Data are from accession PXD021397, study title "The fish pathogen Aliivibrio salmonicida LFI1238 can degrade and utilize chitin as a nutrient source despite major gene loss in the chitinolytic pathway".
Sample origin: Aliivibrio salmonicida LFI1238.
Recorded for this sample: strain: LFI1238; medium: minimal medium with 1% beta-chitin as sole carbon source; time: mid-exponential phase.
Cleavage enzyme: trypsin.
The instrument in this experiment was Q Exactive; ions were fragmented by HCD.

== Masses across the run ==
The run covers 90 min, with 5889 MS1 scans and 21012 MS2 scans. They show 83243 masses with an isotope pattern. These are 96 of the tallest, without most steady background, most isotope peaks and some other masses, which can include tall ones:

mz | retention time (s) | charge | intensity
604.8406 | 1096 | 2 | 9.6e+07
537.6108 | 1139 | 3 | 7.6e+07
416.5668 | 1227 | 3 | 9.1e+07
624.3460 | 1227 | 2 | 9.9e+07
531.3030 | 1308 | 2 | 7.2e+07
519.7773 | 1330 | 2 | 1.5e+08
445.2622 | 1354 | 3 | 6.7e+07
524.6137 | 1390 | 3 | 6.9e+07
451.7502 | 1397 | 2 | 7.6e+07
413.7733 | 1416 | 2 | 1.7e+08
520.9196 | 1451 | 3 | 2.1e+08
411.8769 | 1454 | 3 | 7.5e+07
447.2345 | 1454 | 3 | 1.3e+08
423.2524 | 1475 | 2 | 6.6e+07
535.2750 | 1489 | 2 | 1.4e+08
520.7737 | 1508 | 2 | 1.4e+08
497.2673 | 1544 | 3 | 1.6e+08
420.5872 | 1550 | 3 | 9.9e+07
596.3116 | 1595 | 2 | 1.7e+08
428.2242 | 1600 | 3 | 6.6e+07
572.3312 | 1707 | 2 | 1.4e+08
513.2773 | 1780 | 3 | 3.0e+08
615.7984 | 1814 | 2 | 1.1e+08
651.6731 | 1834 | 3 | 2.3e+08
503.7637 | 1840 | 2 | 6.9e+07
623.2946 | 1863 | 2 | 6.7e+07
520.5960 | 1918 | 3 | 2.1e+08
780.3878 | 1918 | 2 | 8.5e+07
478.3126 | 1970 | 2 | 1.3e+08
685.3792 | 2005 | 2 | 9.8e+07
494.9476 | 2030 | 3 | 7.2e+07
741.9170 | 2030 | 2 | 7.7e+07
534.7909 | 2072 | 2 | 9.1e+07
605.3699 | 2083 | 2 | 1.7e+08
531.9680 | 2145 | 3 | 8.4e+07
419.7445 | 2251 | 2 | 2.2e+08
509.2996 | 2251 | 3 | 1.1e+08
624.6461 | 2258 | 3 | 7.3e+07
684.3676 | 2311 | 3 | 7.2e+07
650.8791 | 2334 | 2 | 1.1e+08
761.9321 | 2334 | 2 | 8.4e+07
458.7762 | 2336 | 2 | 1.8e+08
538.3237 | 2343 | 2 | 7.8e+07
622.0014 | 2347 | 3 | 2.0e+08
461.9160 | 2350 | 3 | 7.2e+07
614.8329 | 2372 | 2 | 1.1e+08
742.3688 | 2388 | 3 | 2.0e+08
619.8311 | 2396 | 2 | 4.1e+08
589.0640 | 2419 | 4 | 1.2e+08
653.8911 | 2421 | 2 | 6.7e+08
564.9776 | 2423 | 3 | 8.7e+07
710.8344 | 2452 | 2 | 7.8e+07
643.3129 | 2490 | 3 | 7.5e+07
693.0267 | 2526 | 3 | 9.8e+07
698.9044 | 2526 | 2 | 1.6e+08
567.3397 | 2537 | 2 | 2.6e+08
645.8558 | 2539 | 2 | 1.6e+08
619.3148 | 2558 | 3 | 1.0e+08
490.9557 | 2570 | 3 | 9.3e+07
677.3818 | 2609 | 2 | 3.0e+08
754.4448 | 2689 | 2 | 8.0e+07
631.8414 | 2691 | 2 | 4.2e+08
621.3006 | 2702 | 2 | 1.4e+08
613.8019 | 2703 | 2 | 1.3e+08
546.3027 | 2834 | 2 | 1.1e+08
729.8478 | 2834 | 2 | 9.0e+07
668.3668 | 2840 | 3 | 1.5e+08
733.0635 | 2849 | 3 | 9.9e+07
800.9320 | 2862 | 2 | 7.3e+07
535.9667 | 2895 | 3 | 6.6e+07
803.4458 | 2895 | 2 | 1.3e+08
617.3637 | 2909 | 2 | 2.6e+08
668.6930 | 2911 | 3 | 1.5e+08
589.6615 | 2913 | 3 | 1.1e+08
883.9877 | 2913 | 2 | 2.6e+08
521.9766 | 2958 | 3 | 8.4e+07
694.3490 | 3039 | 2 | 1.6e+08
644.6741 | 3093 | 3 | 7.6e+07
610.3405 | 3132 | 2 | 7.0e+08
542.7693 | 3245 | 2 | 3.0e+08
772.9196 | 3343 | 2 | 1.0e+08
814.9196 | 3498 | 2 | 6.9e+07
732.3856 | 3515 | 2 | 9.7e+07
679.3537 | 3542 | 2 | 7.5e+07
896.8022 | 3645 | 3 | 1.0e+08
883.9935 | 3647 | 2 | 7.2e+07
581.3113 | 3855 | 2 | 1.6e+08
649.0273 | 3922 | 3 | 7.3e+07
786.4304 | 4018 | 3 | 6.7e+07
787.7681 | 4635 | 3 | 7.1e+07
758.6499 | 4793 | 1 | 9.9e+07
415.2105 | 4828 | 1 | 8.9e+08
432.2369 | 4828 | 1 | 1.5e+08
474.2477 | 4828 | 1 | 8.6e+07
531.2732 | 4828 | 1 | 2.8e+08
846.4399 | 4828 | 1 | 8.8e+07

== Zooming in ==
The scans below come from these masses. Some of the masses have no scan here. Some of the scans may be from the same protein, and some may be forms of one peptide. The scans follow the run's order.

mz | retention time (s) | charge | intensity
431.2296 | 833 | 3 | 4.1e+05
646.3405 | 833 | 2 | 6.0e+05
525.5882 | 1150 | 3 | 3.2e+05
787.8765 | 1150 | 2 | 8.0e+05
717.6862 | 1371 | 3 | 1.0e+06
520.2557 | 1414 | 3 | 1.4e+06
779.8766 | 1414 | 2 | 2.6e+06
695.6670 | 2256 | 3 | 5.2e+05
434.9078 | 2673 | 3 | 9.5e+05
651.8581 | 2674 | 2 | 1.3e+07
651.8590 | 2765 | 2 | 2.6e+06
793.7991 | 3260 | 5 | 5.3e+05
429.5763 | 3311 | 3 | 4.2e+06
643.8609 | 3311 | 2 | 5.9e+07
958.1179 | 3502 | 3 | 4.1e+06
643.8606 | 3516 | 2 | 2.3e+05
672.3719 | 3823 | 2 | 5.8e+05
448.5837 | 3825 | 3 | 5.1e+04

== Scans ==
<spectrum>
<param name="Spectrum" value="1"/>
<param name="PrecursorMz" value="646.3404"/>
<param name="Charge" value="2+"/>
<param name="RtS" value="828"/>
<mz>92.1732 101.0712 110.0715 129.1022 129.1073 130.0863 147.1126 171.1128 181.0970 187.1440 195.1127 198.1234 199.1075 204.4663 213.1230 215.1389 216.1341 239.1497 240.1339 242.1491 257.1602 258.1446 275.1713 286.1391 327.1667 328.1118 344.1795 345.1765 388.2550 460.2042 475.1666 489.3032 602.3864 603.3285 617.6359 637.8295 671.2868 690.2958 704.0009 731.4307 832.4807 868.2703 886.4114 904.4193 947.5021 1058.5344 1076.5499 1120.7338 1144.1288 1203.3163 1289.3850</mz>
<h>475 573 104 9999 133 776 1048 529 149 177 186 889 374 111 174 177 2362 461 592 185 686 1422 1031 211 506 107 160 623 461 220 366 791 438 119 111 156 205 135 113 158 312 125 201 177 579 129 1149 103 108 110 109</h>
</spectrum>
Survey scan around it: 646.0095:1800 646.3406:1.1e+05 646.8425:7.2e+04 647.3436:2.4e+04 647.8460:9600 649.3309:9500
Annotation: 101.07 is immonium Q, 129.10 is y_1-H2O, 130.09 is y_1-NH3, 147.11 is y_1, 187.14 is IT-CO internal, 198.12 is b_2-H2O, 199.11 is b_2-NH3, 215.14 is IT internal, 216.13 is b_2, 242.15 is IQ internal, 257.16 is y_2-H2O, 258.14 is y_2-NH3, 275.17 is y_2, 327.17 is b_3-H2O, 344.18 is TEI internal, 345.18 is b_3, 388.26 is y_3, 460.20 is b_4, 475.17 is EDTE internal, 489.30 is y_4, 602.39 is y_5, 637.83 is parent-NH3++, 690.30 is b_6, 731.43 is y_6, 832.48 is y_7, 886.41 is b_8-H2O, 904.42 is b_8, 947.50 is y_8, 1058.53 is y_9-H2O, 1076.55 is y_9
Likeliest peptide: SKEDTEITIQK (confidence 0.99)

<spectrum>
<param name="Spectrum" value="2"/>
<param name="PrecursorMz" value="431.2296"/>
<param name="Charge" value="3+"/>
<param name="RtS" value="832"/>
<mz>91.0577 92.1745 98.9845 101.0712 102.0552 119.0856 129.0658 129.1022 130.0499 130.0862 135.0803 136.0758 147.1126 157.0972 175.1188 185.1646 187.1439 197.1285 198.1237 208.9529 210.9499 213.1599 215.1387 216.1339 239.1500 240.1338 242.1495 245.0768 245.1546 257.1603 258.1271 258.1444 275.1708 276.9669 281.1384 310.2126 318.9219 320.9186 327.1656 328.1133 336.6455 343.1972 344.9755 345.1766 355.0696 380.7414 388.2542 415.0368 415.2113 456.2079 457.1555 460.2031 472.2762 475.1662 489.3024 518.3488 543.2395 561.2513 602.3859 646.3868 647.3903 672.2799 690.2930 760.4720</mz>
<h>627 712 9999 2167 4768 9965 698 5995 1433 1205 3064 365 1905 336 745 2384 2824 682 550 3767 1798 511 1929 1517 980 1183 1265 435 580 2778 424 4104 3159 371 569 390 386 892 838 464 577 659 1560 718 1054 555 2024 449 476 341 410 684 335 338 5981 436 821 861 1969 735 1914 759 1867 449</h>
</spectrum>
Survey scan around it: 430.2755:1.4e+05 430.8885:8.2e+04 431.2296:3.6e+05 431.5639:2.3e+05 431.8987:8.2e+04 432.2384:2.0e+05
The same neutral mass as scan 1, at another charge and at about the same time. The peaks in common include that scan's b_3, b_4, b_6, y_1, y_2, y_3, y_4 and y_5.
Annotation: 101.07 is immonium Q, 102.06 is immonium E, 129.10 is y_1-H2O, 130.09 is y_1-NH3, 147.11 is y_1, 198.12 is b_2-H2O, 216.13 is b_2, 245.15 is y_4++, 257.16 is y_2-H2O, 258.14 is y_2-NH3, 275.17 is y_2, 327.17 is b_3-H2O, 336.65 is b_6-H2O++, 343.20 is TIQ internal, 345.18 is b_3, 388.25 is y_3, 460.20 is b_4, 472.28 is y_4-NH3, 475.17 is EDTE internal, 489.30 is y_4, 543.24 is b_5-H2O, 561.25 is b_5, 602.39 is y_5, 672.28 is b_6-H2O, 690.29 is b_6
Likeliest peptide: SKEDTEITIQK (confidence 0.99)

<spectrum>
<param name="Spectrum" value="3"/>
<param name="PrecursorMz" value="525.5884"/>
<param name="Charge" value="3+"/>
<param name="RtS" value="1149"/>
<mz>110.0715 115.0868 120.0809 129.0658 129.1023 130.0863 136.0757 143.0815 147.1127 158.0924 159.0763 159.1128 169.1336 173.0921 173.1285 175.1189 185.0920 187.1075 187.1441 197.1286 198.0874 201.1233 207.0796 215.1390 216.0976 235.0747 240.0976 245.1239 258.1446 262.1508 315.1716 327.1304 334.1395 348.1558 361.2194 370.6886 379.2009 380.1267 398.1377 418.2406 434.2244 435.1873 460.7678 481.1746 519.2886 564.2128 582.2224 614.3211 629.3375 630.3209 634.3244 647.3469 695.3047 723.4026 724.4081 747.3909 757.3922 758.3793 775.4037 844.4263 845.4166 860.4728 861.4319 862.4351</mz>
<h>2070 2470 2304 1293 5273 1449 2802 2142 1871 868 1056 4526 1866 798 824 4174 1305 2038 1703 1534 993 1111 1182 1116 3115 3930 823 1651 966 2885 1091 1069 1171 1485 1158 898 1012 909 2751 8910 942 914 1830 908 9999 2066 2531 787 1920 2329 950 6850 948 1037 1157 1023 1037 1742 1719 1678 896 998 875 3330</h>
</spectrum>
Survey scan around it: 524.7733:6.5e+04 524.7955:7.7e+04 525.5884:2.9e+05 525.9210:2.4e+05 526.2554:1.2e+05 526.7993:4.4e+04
Annotation: 136.08 is immonium Y, 158.09 is y_1-NH3, 159.08 is TG internal, 159.11 is VS-CO internal, 173.13 is LS-CO internal, 175.12 is y_1, 187.11 is VS internal, 187.14 is TL-CO internal, 197.13 is TL-H2O internal, 198.09 is SQ-H2O internal, 201.12 is LS internal, 207.08 is a_2, 215.14 is TL internal, 216.10 is SQ internal, 235.07 is b_2, 245.12 is y_2-NH3, 258.14 is TGV internal, 262.15 is y_2, 315.17 is y_6-H2O++, 334.14 is b_3-CH4SO, 361.22 is y_3, 379.20 is y_7-H2O++, 380.13 is b_3-H2O, 398.14 is b_3, 418.24 is y_4, 435.19 is b_4-CH4SO, 481.17 is b_4-H2O, 519.29 is y_5, 582.22 is b_5-H2O, 629.34 is y_6-H2O, 630.32 is y_6-NH3, 647.35 is y_6, 695.30 is b_6-H2O, 757.39 is y_7-H2O, 758.38 is y_7-NH3, 775.40 is y_7, 844.43 is y_8-H2O, 845.42 is y_8-NH3, 862.44 is y_8
Likeliest peptide: M[Oxidation]SYTTLSQQTGVSR (confidence 0.99)

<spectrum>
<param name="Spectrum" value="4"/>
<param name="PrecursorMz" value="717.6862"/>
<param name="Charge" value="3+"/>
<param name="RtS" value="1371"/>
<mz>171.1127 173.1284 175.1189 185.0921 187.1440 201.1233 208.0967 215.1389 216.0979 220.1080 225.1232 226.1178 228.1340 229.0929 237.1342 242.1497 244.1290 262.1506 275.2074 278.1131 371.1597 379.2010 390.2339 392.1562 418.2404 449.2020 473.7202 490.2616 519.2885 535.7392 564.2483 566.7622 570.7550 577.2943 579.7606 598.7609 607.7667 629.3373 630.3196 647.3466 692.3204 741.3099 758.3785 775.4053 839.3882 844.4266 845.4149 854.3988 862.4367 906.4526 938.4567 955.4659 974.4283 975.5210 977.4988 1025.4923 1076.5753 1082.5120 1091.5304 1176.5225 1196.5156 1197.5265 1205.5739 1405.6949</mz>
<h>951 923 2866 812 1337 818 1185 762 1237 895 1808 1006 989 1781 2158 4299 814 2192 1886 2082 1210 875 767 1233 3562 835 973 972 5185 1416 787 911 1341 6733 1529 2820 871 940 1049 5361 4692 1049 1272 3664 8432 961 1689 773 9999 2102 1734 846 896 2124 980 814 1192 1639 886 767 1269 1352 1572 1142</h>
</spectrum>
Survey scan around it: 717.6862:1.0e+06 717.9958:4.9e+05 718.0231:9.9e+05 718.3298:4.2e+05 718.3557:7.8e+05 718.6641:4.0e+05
Against scan 3, the neutral mass is about 576.29 Da heavier. Shared peaks include scan 3's y_1, y_2, y_4, y_5, y_6, y_7 and y_8. Moved by the same mass: that scan's b_3 to 974.43 (b_8 here).
Annotation: 171.11 is b_2, 173.13 is LS-CO internal, 175.12 is y_1, 187.14 is TL-CO internal, 201.12 is LS internal, 215.14 is TL internal, 216.10 is SQ internal, 244.13 is DK internal, 262.15 is y_2, 379.20 is y_7-H2O++, 418.24 is y_4, 449.20 is b_4, 519.29 is y_5, 577.29 is b_5, 579.76 is b_10-H2O++, 629.34 is y_6-H2O, 630.32 is y_6-NH3, 647.35 is y_6, 758.38 is y_7-NH3, 775.41 is y_7, 844.43 is y_8-H2O, 845.41 is y_8-NH3, 862.44 is y_8, 974.43 is b_8, 975.52 is y_9, 1076.58 is y_10, 1176.52 is b_10
Likeliest peptide: LGYDKM[Oxidation]SYTTLSQQTGVSR (confidence 0.99)
Apparently also in the isolation window: VHYHGM[Oxidation]LTDGSVFDSSVER, 3+, precursor 718.00. Ions: 237.13 is b_2, 490.26 is y_4, 692.32 is y_6, 741.31 is b_6, 839.39 is y_7, 854.40 is b_7, 938.46 is y_8, 1025.49 is y_9, 1082.51 is y_10

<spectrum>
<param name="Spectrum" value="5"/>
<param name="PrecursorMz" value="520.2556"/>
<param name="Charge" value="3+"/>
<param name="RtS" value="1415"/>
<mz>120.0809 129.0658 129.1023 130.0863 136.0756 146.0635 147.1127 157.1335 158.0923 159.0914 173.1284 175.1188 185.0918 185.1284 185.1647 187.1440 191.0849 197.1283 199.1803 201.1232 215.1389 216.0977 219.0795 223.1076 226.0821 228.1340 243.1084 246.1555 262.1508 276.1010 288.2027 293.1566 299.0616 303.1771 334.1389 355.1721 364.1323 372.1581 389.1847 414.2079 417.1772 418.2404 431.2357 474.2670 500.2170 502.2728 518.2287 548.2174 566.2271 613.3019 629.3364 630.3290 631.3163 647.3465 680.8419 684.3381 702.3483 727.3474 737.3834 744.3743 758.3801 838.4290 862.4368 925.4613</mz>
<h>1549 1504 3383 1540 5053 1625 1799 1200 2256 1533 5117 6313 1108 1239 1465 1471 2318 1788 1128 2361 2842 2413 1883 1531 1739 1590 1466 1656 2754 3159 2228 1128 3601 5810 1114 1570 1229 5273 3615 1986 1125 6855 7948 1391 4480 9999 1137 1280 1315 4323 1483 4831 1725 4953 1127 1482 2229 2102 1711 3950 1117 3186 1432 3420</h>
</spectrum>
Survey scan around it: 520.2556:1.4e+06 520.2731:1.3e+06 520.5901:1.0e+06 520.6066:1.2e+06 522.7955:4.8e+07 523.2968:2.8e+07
Compared with scan 3, the neutral mass is about 16.00 Da lighter. Recurring here: that scan's y_1, y_2, y_4, y_6 and y_8. Shifted by that mass: that scan's b_2 to 219.08.
Annotation: 136.08 is immonium Y, 158.09 is y_1-NH3, 175.12 is y_1, 191.08 is a_2, 219.08 is b_2, 262.15 is y_2, 364.13 is b_3-H2O, 418.24 is y_4, 566.23 is b_5-H2O, 629.34 is y_6-H2O, 647.35 is y_6, 758.38 is y_7-NH3, 862.44 is y_8
Likeliest peptide: MSYTTLSQQTGVSR (confidence 0.90)
Apparently also in the isolation window: EIM[Oxidation]QIALNQAQGAR, 3+, precursor 520.27. Ions: 246.16 is y_2, 303.18 is y_3, 431.24 is y_4, 502.27 is y_5, 518.23 is b_4, 630.33 is y_6, 702.35 is b_6, 744.37 is y_7

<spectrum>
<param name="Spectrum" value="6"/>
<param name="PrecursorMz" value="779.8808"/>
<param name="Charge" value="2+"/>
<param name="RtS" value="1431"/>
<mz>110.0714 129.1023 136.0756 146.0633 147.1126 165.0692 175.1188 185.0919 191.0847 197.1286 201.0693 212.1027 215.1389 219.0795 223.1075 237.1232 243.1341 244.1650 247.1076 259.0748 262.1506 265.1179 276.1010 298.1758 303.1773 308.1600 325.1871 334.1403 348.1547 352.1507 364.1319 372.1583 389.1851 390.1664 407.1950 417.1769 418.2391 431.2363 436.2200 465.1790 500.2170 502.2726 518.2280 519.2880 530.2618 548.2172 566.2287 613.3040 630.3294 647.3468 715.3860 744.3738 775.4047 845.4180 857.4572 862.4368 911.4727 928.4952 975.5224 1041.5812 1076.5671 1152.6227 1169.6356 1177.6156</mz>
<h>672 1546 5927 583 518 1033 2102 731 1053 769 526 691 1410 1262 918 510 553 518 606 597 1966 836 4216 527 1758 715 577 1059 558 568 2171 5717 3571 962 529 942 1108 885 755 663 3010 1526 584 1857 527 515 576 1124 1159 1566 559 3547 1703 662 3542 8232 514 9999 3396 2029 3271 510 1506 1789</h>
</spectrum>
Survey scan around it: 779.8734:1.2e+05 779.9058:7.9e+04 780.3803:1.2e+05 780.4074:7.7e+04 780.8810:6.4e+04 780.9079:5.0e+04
The same neutral mass as scan 5, in a different charge state and at about the same time. The peaks in common include scan 5's b_2, y_1, y_2, y_4, y_6 and y_8.
Annotation: 136.08 is immonium Y, 175.12 is y_1, 191.08 is a_2, 201.07 is b_2-H2O, 219.08 is b_2, 262.15 is y_2, 334.14 is SYT-H2O internal, 352.15 is SYT internal, 364.13 is b_3-H2O, 418.24 is y_4, 465.18 is b_4-H2O, 519.29 is y_5, 566.23 is b_5-H2O, 647.35 is y_6, 775.40 is y_7, 845.42 is y_8-NH3, 862.44 is y_8, 975.52 is y_9, 1076.57 is y_10, 1177.62 is y_11
Likeliest peptide: MSYTTLSQQTGVSR (confidence 0.99)

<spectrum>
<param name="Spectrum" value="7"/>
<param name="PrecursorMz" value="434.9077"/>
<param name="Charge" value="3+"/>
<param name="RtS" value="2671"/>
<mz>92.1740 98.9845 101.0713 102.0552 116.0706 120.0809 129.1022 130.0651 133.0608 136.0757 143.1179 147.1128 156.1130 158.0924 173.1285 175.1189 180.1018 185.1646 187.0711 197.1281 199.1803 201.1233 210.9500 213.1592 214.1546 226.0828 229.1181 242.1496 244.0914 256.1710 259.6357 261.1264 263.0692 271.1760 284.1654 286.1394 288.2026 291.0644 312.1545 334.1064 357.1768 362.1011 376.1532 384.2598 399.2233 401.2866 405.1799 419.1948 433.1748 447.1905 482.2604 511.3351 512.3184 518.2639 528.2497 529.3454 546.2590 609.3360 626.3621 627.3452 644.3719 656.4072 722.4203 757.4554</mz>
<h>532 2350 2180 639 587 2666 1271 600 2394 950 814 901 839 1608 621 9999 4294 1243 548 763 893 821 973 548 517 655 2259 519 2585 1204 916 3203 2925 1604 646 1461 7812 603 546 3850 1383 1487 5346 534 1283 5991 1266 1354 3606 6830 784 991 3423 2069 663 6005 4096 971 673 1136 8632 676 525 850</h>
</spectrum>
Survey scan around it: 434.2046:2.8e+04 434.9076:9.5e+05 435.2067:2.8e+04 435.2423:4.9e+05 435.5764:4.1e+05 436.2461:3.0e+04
Annotation: 101.07 is immonium Q, 158.09 is y_1-NH3, 175.12 is y_1, 185.16 is VI-CO internal, 187.07 is DA internal, 197.13 is b_2-CH4SO, 201.12 is ID-CO internal, 213.16 is VI internal, 214.15 is QL-CO internal, 229.12 is ID internal, 242.15 is QL internal, 244.09 is DQ internal, 261.13 is b_2, 263.07 is M[Oxidation]D internal, 271.18 is y_2-NH3, 286.14 is DAV internal, 288.20 is y_2, 312.15 is b_3-CH4SO, 334.11 is M[Oxidation]DA internal, 357.18 is IDQ internal, 376.15 is b_3, 384.26 is y_3-NH3, 399.22 is DAVI internal, 401.29 is y_3, 419.19 is a_4, 433.17 is M[Oxidation]DAV internal, 447.19 is b_4, 482.26 is b_5-CH4SO, 511.34 is y_4-H2O, 512.32 is y_4-NH3, 518.26 is a_5, 528.25 is b_5-H2O, 529.35 is y_4, 546.26 is b_5, 626.36 is y_5-H2O, 627.35 is y_5-NH3, 644.37 is y_5, 757.46 is y_6
Likeliest peptide: IM[Oxidation]DAVIDQLLR (confidence 0.99)

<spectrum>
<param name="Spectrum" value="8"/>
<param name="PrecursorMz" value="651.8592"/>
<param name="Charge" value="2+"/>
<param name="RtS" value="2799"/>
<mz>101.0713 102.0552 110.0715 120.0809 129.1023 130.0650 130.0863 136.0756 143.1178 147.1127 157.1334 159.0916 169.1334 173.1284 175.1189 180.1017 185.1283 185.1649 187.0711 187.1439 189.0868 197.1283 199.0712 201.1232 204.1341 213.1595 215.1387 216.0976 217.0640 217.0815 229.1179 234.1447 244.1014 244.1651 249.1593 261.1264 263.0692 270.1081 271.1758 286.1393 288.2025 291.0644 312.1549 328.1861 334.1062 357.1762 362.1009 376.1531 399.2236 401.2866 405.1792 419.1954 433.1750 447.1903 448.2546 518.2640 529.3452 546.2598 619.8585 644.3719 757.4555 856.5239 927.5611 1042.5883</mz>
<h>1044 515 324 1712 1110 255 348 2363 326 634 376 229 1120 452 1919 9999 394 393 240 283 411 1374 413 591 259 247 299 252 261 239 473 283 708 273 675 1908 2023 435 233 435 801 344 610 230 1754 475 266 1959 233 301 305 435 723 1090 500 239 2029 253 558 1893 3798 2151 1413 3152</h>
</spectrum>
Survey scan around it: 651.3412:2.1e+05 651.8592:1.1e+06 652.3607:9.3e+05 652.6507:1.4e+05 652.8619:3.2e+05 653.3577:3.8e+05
Same neutral mass as scan 7, in a different charge state, but 2 min later. Recurring here: scan 7's b_4, b_5, y_1, y_2, y_3, y_4, y_5 and y_6.
Annotation: 101.07 is immonium Q, 175.12 is y_1, 197.13 is b_2-CH4SO, 261.13 is b_2, 271.18 is y_2-NH3, 286.14 is DAV internal, 288.20 is y_2, 312.15 is b_3-CH4SO, 328.19 is VID internal, 334.11 is M[Oxidation]DA internal, 357.18 is IDQ internal, 376.15 is b_3, 399.22 is DAVI internal, 401.29 is y_3, 419.20 is a_4, 433.18 is M[Oxidation]DAV internal, 447.19 is b_4, 518.26 is a_5, 529.35 is y_4, 546.26 is b_5, 619.86 is parent-CH4SO++, 644.37 is y_5, 757.46 is y_6, 856.52 is y_7, 927.56 is y_8, 1042.59 is y_9
Likeliest peptide: IM[Oxidation]DAVIDQLLR (confidence 0.99)

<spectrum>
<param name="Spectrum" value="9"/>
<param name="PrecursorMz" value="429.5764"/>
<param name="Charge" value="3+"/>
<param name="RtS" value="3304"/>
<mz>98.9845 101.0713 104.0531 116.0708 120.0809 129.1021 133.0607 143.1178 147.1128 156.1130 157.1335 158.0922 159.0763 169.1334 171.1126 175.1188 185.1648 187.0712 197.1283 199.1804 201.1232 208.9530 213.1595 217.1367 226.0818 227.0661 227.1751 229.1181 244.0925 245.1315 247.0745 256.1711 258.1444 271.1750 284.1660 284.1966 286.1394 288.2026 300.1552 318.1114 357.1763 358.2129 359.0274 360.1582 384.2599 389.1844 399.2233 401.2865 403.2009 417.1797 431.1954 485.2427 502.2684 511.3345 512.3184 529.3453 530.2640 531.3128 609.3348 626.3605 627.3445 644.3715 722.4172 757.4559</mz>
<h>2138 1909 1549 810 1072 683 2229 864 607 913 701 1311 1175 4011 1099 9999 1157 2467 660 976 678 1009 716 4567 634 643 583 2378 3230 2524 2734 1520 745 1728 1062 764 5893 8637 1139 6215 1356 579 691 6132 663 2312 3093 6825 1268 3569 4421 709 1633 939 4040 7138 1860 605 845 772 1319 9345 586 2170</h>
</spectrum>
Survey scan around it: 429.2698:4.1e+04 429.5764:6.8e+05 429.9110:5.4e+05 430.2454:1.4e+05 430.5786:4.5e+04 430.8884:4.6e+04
Relative to scan 7, this peptide measures about 15.99 Da lighter. Recurring here: that scan's y_1, y_2, y_3, y_4, y_5 and y_6. Shifted by that mass: that scan's b_2 to 245.13, b_3 to 360.16, b_4 to 431.20, b_5 to 530.26.
Annotation: 101.07 is immonium Q, 104.05 is immonium M, 143.12 is AV-CO internal, 158.09 is y_1-NH3, 159.08 is DA-CO internal, 171.11 is AV internal, 175.12 is y_1, 185.16 is VI-CO internal, 187.07 is DA internal, 199.18 is LL-CO internal, 201.12 is ID-CO internal, 213.16 is VI internal, 217.14 is a_2, 227.18 is LL internal, 229.12 is ID internal, 244.09 is DQ internal, 245.13 is b_2, 247.07 is MD internal, 271.18 is y_2-NH3, 284.20 is AVI internal, 286.14 is DAV internal, 288.20 is y_2, 318.11 is MDA internal, 357.18 is IDQ internal, 360.16 is b_3, 384.26 is y_3-NH3, 399.22 is DAVI internal, 401.29 is y_3, 403.20 is a_4, 417.18 is MDAV internal, 431.20 is b_4, 502.27 is a_5, 511.33 is y_4-H2O, 512.32 is y_4-NH3, 529.35 is y_4, 530.26 is b_5, 626.36 is y_5-H2O, 627.34 is y_5-NH3, 644.37 is y_5, 757.46 is y_6
Likeliest peptide: IMDAVIDQLLR (confidence 0.99)

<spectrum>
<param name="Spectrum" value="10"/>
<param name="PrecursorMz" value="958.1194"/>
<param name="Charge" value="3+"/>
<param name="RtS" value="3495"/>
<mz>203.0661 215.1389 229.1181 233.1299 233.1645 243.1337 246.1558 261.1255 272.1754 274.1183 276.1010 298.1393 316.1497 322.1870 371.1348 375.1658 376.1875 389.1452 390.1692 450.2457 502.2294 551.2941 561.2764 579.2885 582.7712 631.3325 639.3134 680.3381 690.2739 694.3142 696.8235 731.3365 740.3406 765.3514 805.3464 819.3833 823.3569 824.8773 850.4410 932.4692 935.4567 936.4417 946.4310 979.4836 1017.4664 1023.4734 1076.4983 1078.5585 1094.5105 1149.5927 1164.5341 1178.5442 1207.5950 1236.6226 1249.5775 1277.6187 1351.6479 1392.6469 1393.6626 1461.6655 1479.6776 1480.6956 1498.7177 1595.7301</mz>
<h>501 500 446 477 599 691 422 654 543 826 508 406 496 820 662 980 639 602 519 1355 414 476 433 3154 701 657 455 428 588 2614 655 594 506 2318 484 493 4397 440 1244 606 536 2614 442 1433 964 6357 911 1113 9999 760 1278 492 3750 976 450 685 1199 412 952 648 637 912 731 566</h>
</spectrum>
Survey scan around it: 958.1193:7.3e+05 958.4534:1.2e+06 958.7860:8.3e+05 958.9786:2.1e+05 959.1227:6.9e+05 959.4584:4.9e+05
Annotation: 203.07 is DS internal, 215.14 is a_2, 229.12 is ID internal, 243.13 is b_2, 274.12 is SW internal, 276.10 is M[Oxidation]Q internal, 298.14 is IDS-H2O internal, 316.15 is IDS internal, 322.19 is y_2, 371.13 is DSW-H2O internal, 376.19 is FID internal, 389.15 is DSW internal, 390.17 is b_3, 450.25 is y_3, 502.23 is IDSW internal, 561.28 is y_4-H2O, 579.29 is y_4, 582.77 is b_10++, 639.31 is b_11++, 690.27 is b_6, 694.31 is y_5, 696.82 is b_12++, 731.34 is b_13-H2O++, 740.34 is b_13++, 805.35 is y_6-H2O, 823.36 is y_6, 936.44 is y_7, 946.43 is b_8, 1017.47 is b_9, 1023.47 is y_8, 1076.50 is y_9-H2O, 1094.51 is y_9, 1164.53 is b_10, 1207.60 is y_10, 1277.62 is b_11, 1392.65 is b_12, 1393.66 is y_11, 1461.67 is b_13-H2O, 1479.68 is b_13, 1480.70 is y_12, 1595.73 is y_13
Likeliest peptide: LEM[Oxidation]QGDKQAFIDSWIASLEDEQFR (confidence 0.99)
Apparently also in the isolation window: AVFTFDSAVEGLEAAYAR, 2+, precursor 958.97. Ions: 246.16 is y_2, 551.29 is y_5, 680.34 is y_6, 850.44 is y_8, 979.48 is y_9, 1078.56 is y_10, 1149.59 is y_11, 1236.62 is y_12, 1351.65 is y_13, 1498.72 is y_14

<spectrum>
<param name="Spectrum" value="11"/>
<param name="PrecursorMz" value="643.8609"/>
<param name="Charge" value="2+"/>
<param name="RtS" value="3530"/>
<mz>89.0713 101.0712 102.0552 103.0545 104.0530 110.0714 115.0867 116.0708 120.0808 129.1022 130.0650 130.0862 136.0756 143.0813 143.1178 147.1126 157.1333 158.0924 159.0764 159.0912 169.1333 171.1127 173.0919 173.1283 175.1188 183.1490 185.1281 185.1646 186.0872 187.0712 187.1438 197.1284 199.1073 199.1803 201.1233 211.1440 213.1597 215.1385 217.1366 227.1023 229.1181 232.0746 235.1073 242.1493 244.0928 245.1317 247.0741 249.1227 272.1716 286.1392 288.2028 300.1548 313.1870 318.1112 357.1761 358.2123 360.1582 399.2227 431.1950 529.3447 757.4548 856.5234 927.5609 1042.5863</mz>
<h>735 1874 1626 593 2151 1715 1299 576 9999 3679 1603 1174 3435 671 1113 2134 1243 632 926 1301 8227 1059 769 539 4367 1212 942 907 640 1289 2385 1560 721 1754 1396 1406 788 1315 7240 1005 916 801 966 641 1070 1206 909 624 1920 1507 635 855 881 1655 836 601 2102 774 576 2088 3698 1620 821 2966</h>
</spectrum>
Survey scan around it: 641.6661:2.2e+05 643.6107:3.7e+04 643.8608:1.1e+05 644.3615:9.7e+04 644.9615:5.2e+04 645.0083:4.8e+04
The same neutral mass as scan 9, in a different charge state, but 4 min later. Shared peaks include scan 9's b_2, b_3, b_4, y_1, y_2, y_4 and y_6.
Annotation: 101.07 is immonium Q, 104.05 is immonium M, 158.09 is y_1-NH3, 175.12 is y_1, 217.14 is a_2, 245.13 is b_2, 286.14 is DAV internal, 288.20 is y_2, 318.11 is MDA internal, 357.18 is IDQ internal, 360.16 is b_3, 399.22 is DAVI internal, 431.20 is b_4, 529.34 is y_4, 757.45 is y_6, 856.52 is y_7, 927.56 is y_8, 1042.59 is y_9
Likeliest peptide: IMDAVIDQLLR (confidence 0.99)

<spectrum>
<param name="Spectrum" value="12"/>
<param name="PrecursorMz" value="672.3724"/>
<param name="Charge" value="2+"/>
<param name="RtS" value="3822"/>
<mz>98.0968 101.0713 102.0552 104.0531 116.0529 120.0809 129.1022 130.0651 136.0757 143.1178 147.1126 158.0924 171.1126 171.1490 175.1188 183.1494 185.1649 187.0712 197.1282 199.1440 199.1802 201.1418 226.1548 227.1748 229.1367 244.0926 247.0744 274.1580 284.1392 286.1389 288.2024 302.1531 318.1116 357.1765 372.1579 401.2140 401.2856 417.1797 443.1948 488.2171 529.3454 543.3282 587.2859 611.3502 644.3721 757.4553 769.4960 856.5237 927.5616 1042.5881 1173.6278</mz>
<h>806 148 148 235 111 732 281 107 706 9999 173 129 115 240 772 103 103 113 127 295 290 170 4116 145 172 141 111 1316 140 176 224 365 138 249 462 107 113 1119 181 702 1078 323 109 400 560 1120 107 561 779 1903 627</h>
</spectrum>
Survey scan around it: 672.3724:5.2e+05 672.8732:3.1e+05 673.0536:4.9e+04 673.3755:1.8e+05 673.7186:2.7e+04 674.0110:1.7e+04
Compared with scan 9, this peptide measures about 57.02 Da heavier. The peaks in common include that scan's y_1, y_2, y_3, y_4, y_5 and y_6. Moved by the same mass: scan 9's b_2 to 302.15, b_3 to 417.18, b_4 to 488.22, b_5 to 587.29.
Annotation: 101.07 is immonium Q, 104.05 is immonium M, 143.12 is a_1, 158.09 is y_1-NH3, 171.11 is b_1, 175.12 is y_1, 187.07 is DA internal, 199.18 is LL-CO internal, 227.17 is LL internal, 244.09 is DQ internal, 247.07 is MD internal, 274.16 is a_2, 284.14 is b_2-H2O, 286.14 is DAV internal, 288.20 is y_2, 302.15 is b_2, 318.11 is MDA internal, 357.18 is IDQ internal, 401.29 is y_3, 417.18 is b_3, 488.22 is b_4, 529.35 is y_4, 587.29 is b_5, 644.37 is y_5, 757.46 is y_6, 856.52 is y_7, 927.56 is y_8, 1042.59 is y_9, 1173.63 is y_10
Likeliest peptide: [Carbamidomethyl]-IMDAVIDQLLR (confidence 0.90)

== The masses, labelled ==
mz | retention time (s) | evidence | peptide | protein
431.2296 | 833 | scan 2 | SKEDTEITIQK | luxT
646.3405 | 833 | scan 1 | SKEDTEITIQK | luxT
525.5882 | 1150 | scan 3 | M[Oxidation]SYTTLSQQTGVSR | luxT
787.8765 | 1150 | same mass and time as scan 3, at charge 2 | M[Oxidation]SYTTLSQQTGVSR | luxT
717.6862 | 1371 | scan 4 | LGYDKM[Oxidation]SYTTLSQQTGVSR | luxT
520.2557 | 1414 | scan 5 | MSYTTLSQQTGVSR | luxT
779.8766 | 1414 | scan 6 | MSYTTLSQQTGVSR | luxT
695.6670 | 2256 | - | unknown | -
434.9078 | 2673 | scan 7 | IM[Oxidation]DAVIDQLLR | luxT
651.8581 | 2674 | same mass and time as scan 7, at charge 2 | IM[Oxidation]DAVIDQLLR | luxT
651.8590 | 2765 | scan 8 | IM[Oxidation]DAVIDQLLR | luxT
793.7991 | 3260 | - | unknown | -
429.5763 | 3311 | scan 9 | IMDAVIDQLLR | luxT
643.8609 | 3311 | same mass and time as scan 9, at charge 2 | IMDAVIDQLLR | luxT
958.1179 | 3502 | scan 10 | LEM[Oxidation]QGDKQAFIDSWIASLEDEQFR | luxT
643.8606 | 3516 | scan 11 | IMDAVIDQLLR | luxT
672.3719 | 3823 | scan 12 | [Carbamidomethyl]-IMDAVIDQLLR | luxT
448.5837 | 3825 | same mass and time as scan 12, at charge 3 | [Carbamidomethyl]-IMDAVIDQLLR | luxT

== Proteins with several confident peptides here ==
- Scans 1, 2, 3, 4, 5, 6, 7, 8, 9, 10, 11 and 12: 5 peptides of HTH-type transcriptional regulator LuxT (luxT, B6ERN7). These scans cover residues 5-45 and 74-97 of its 153 residues.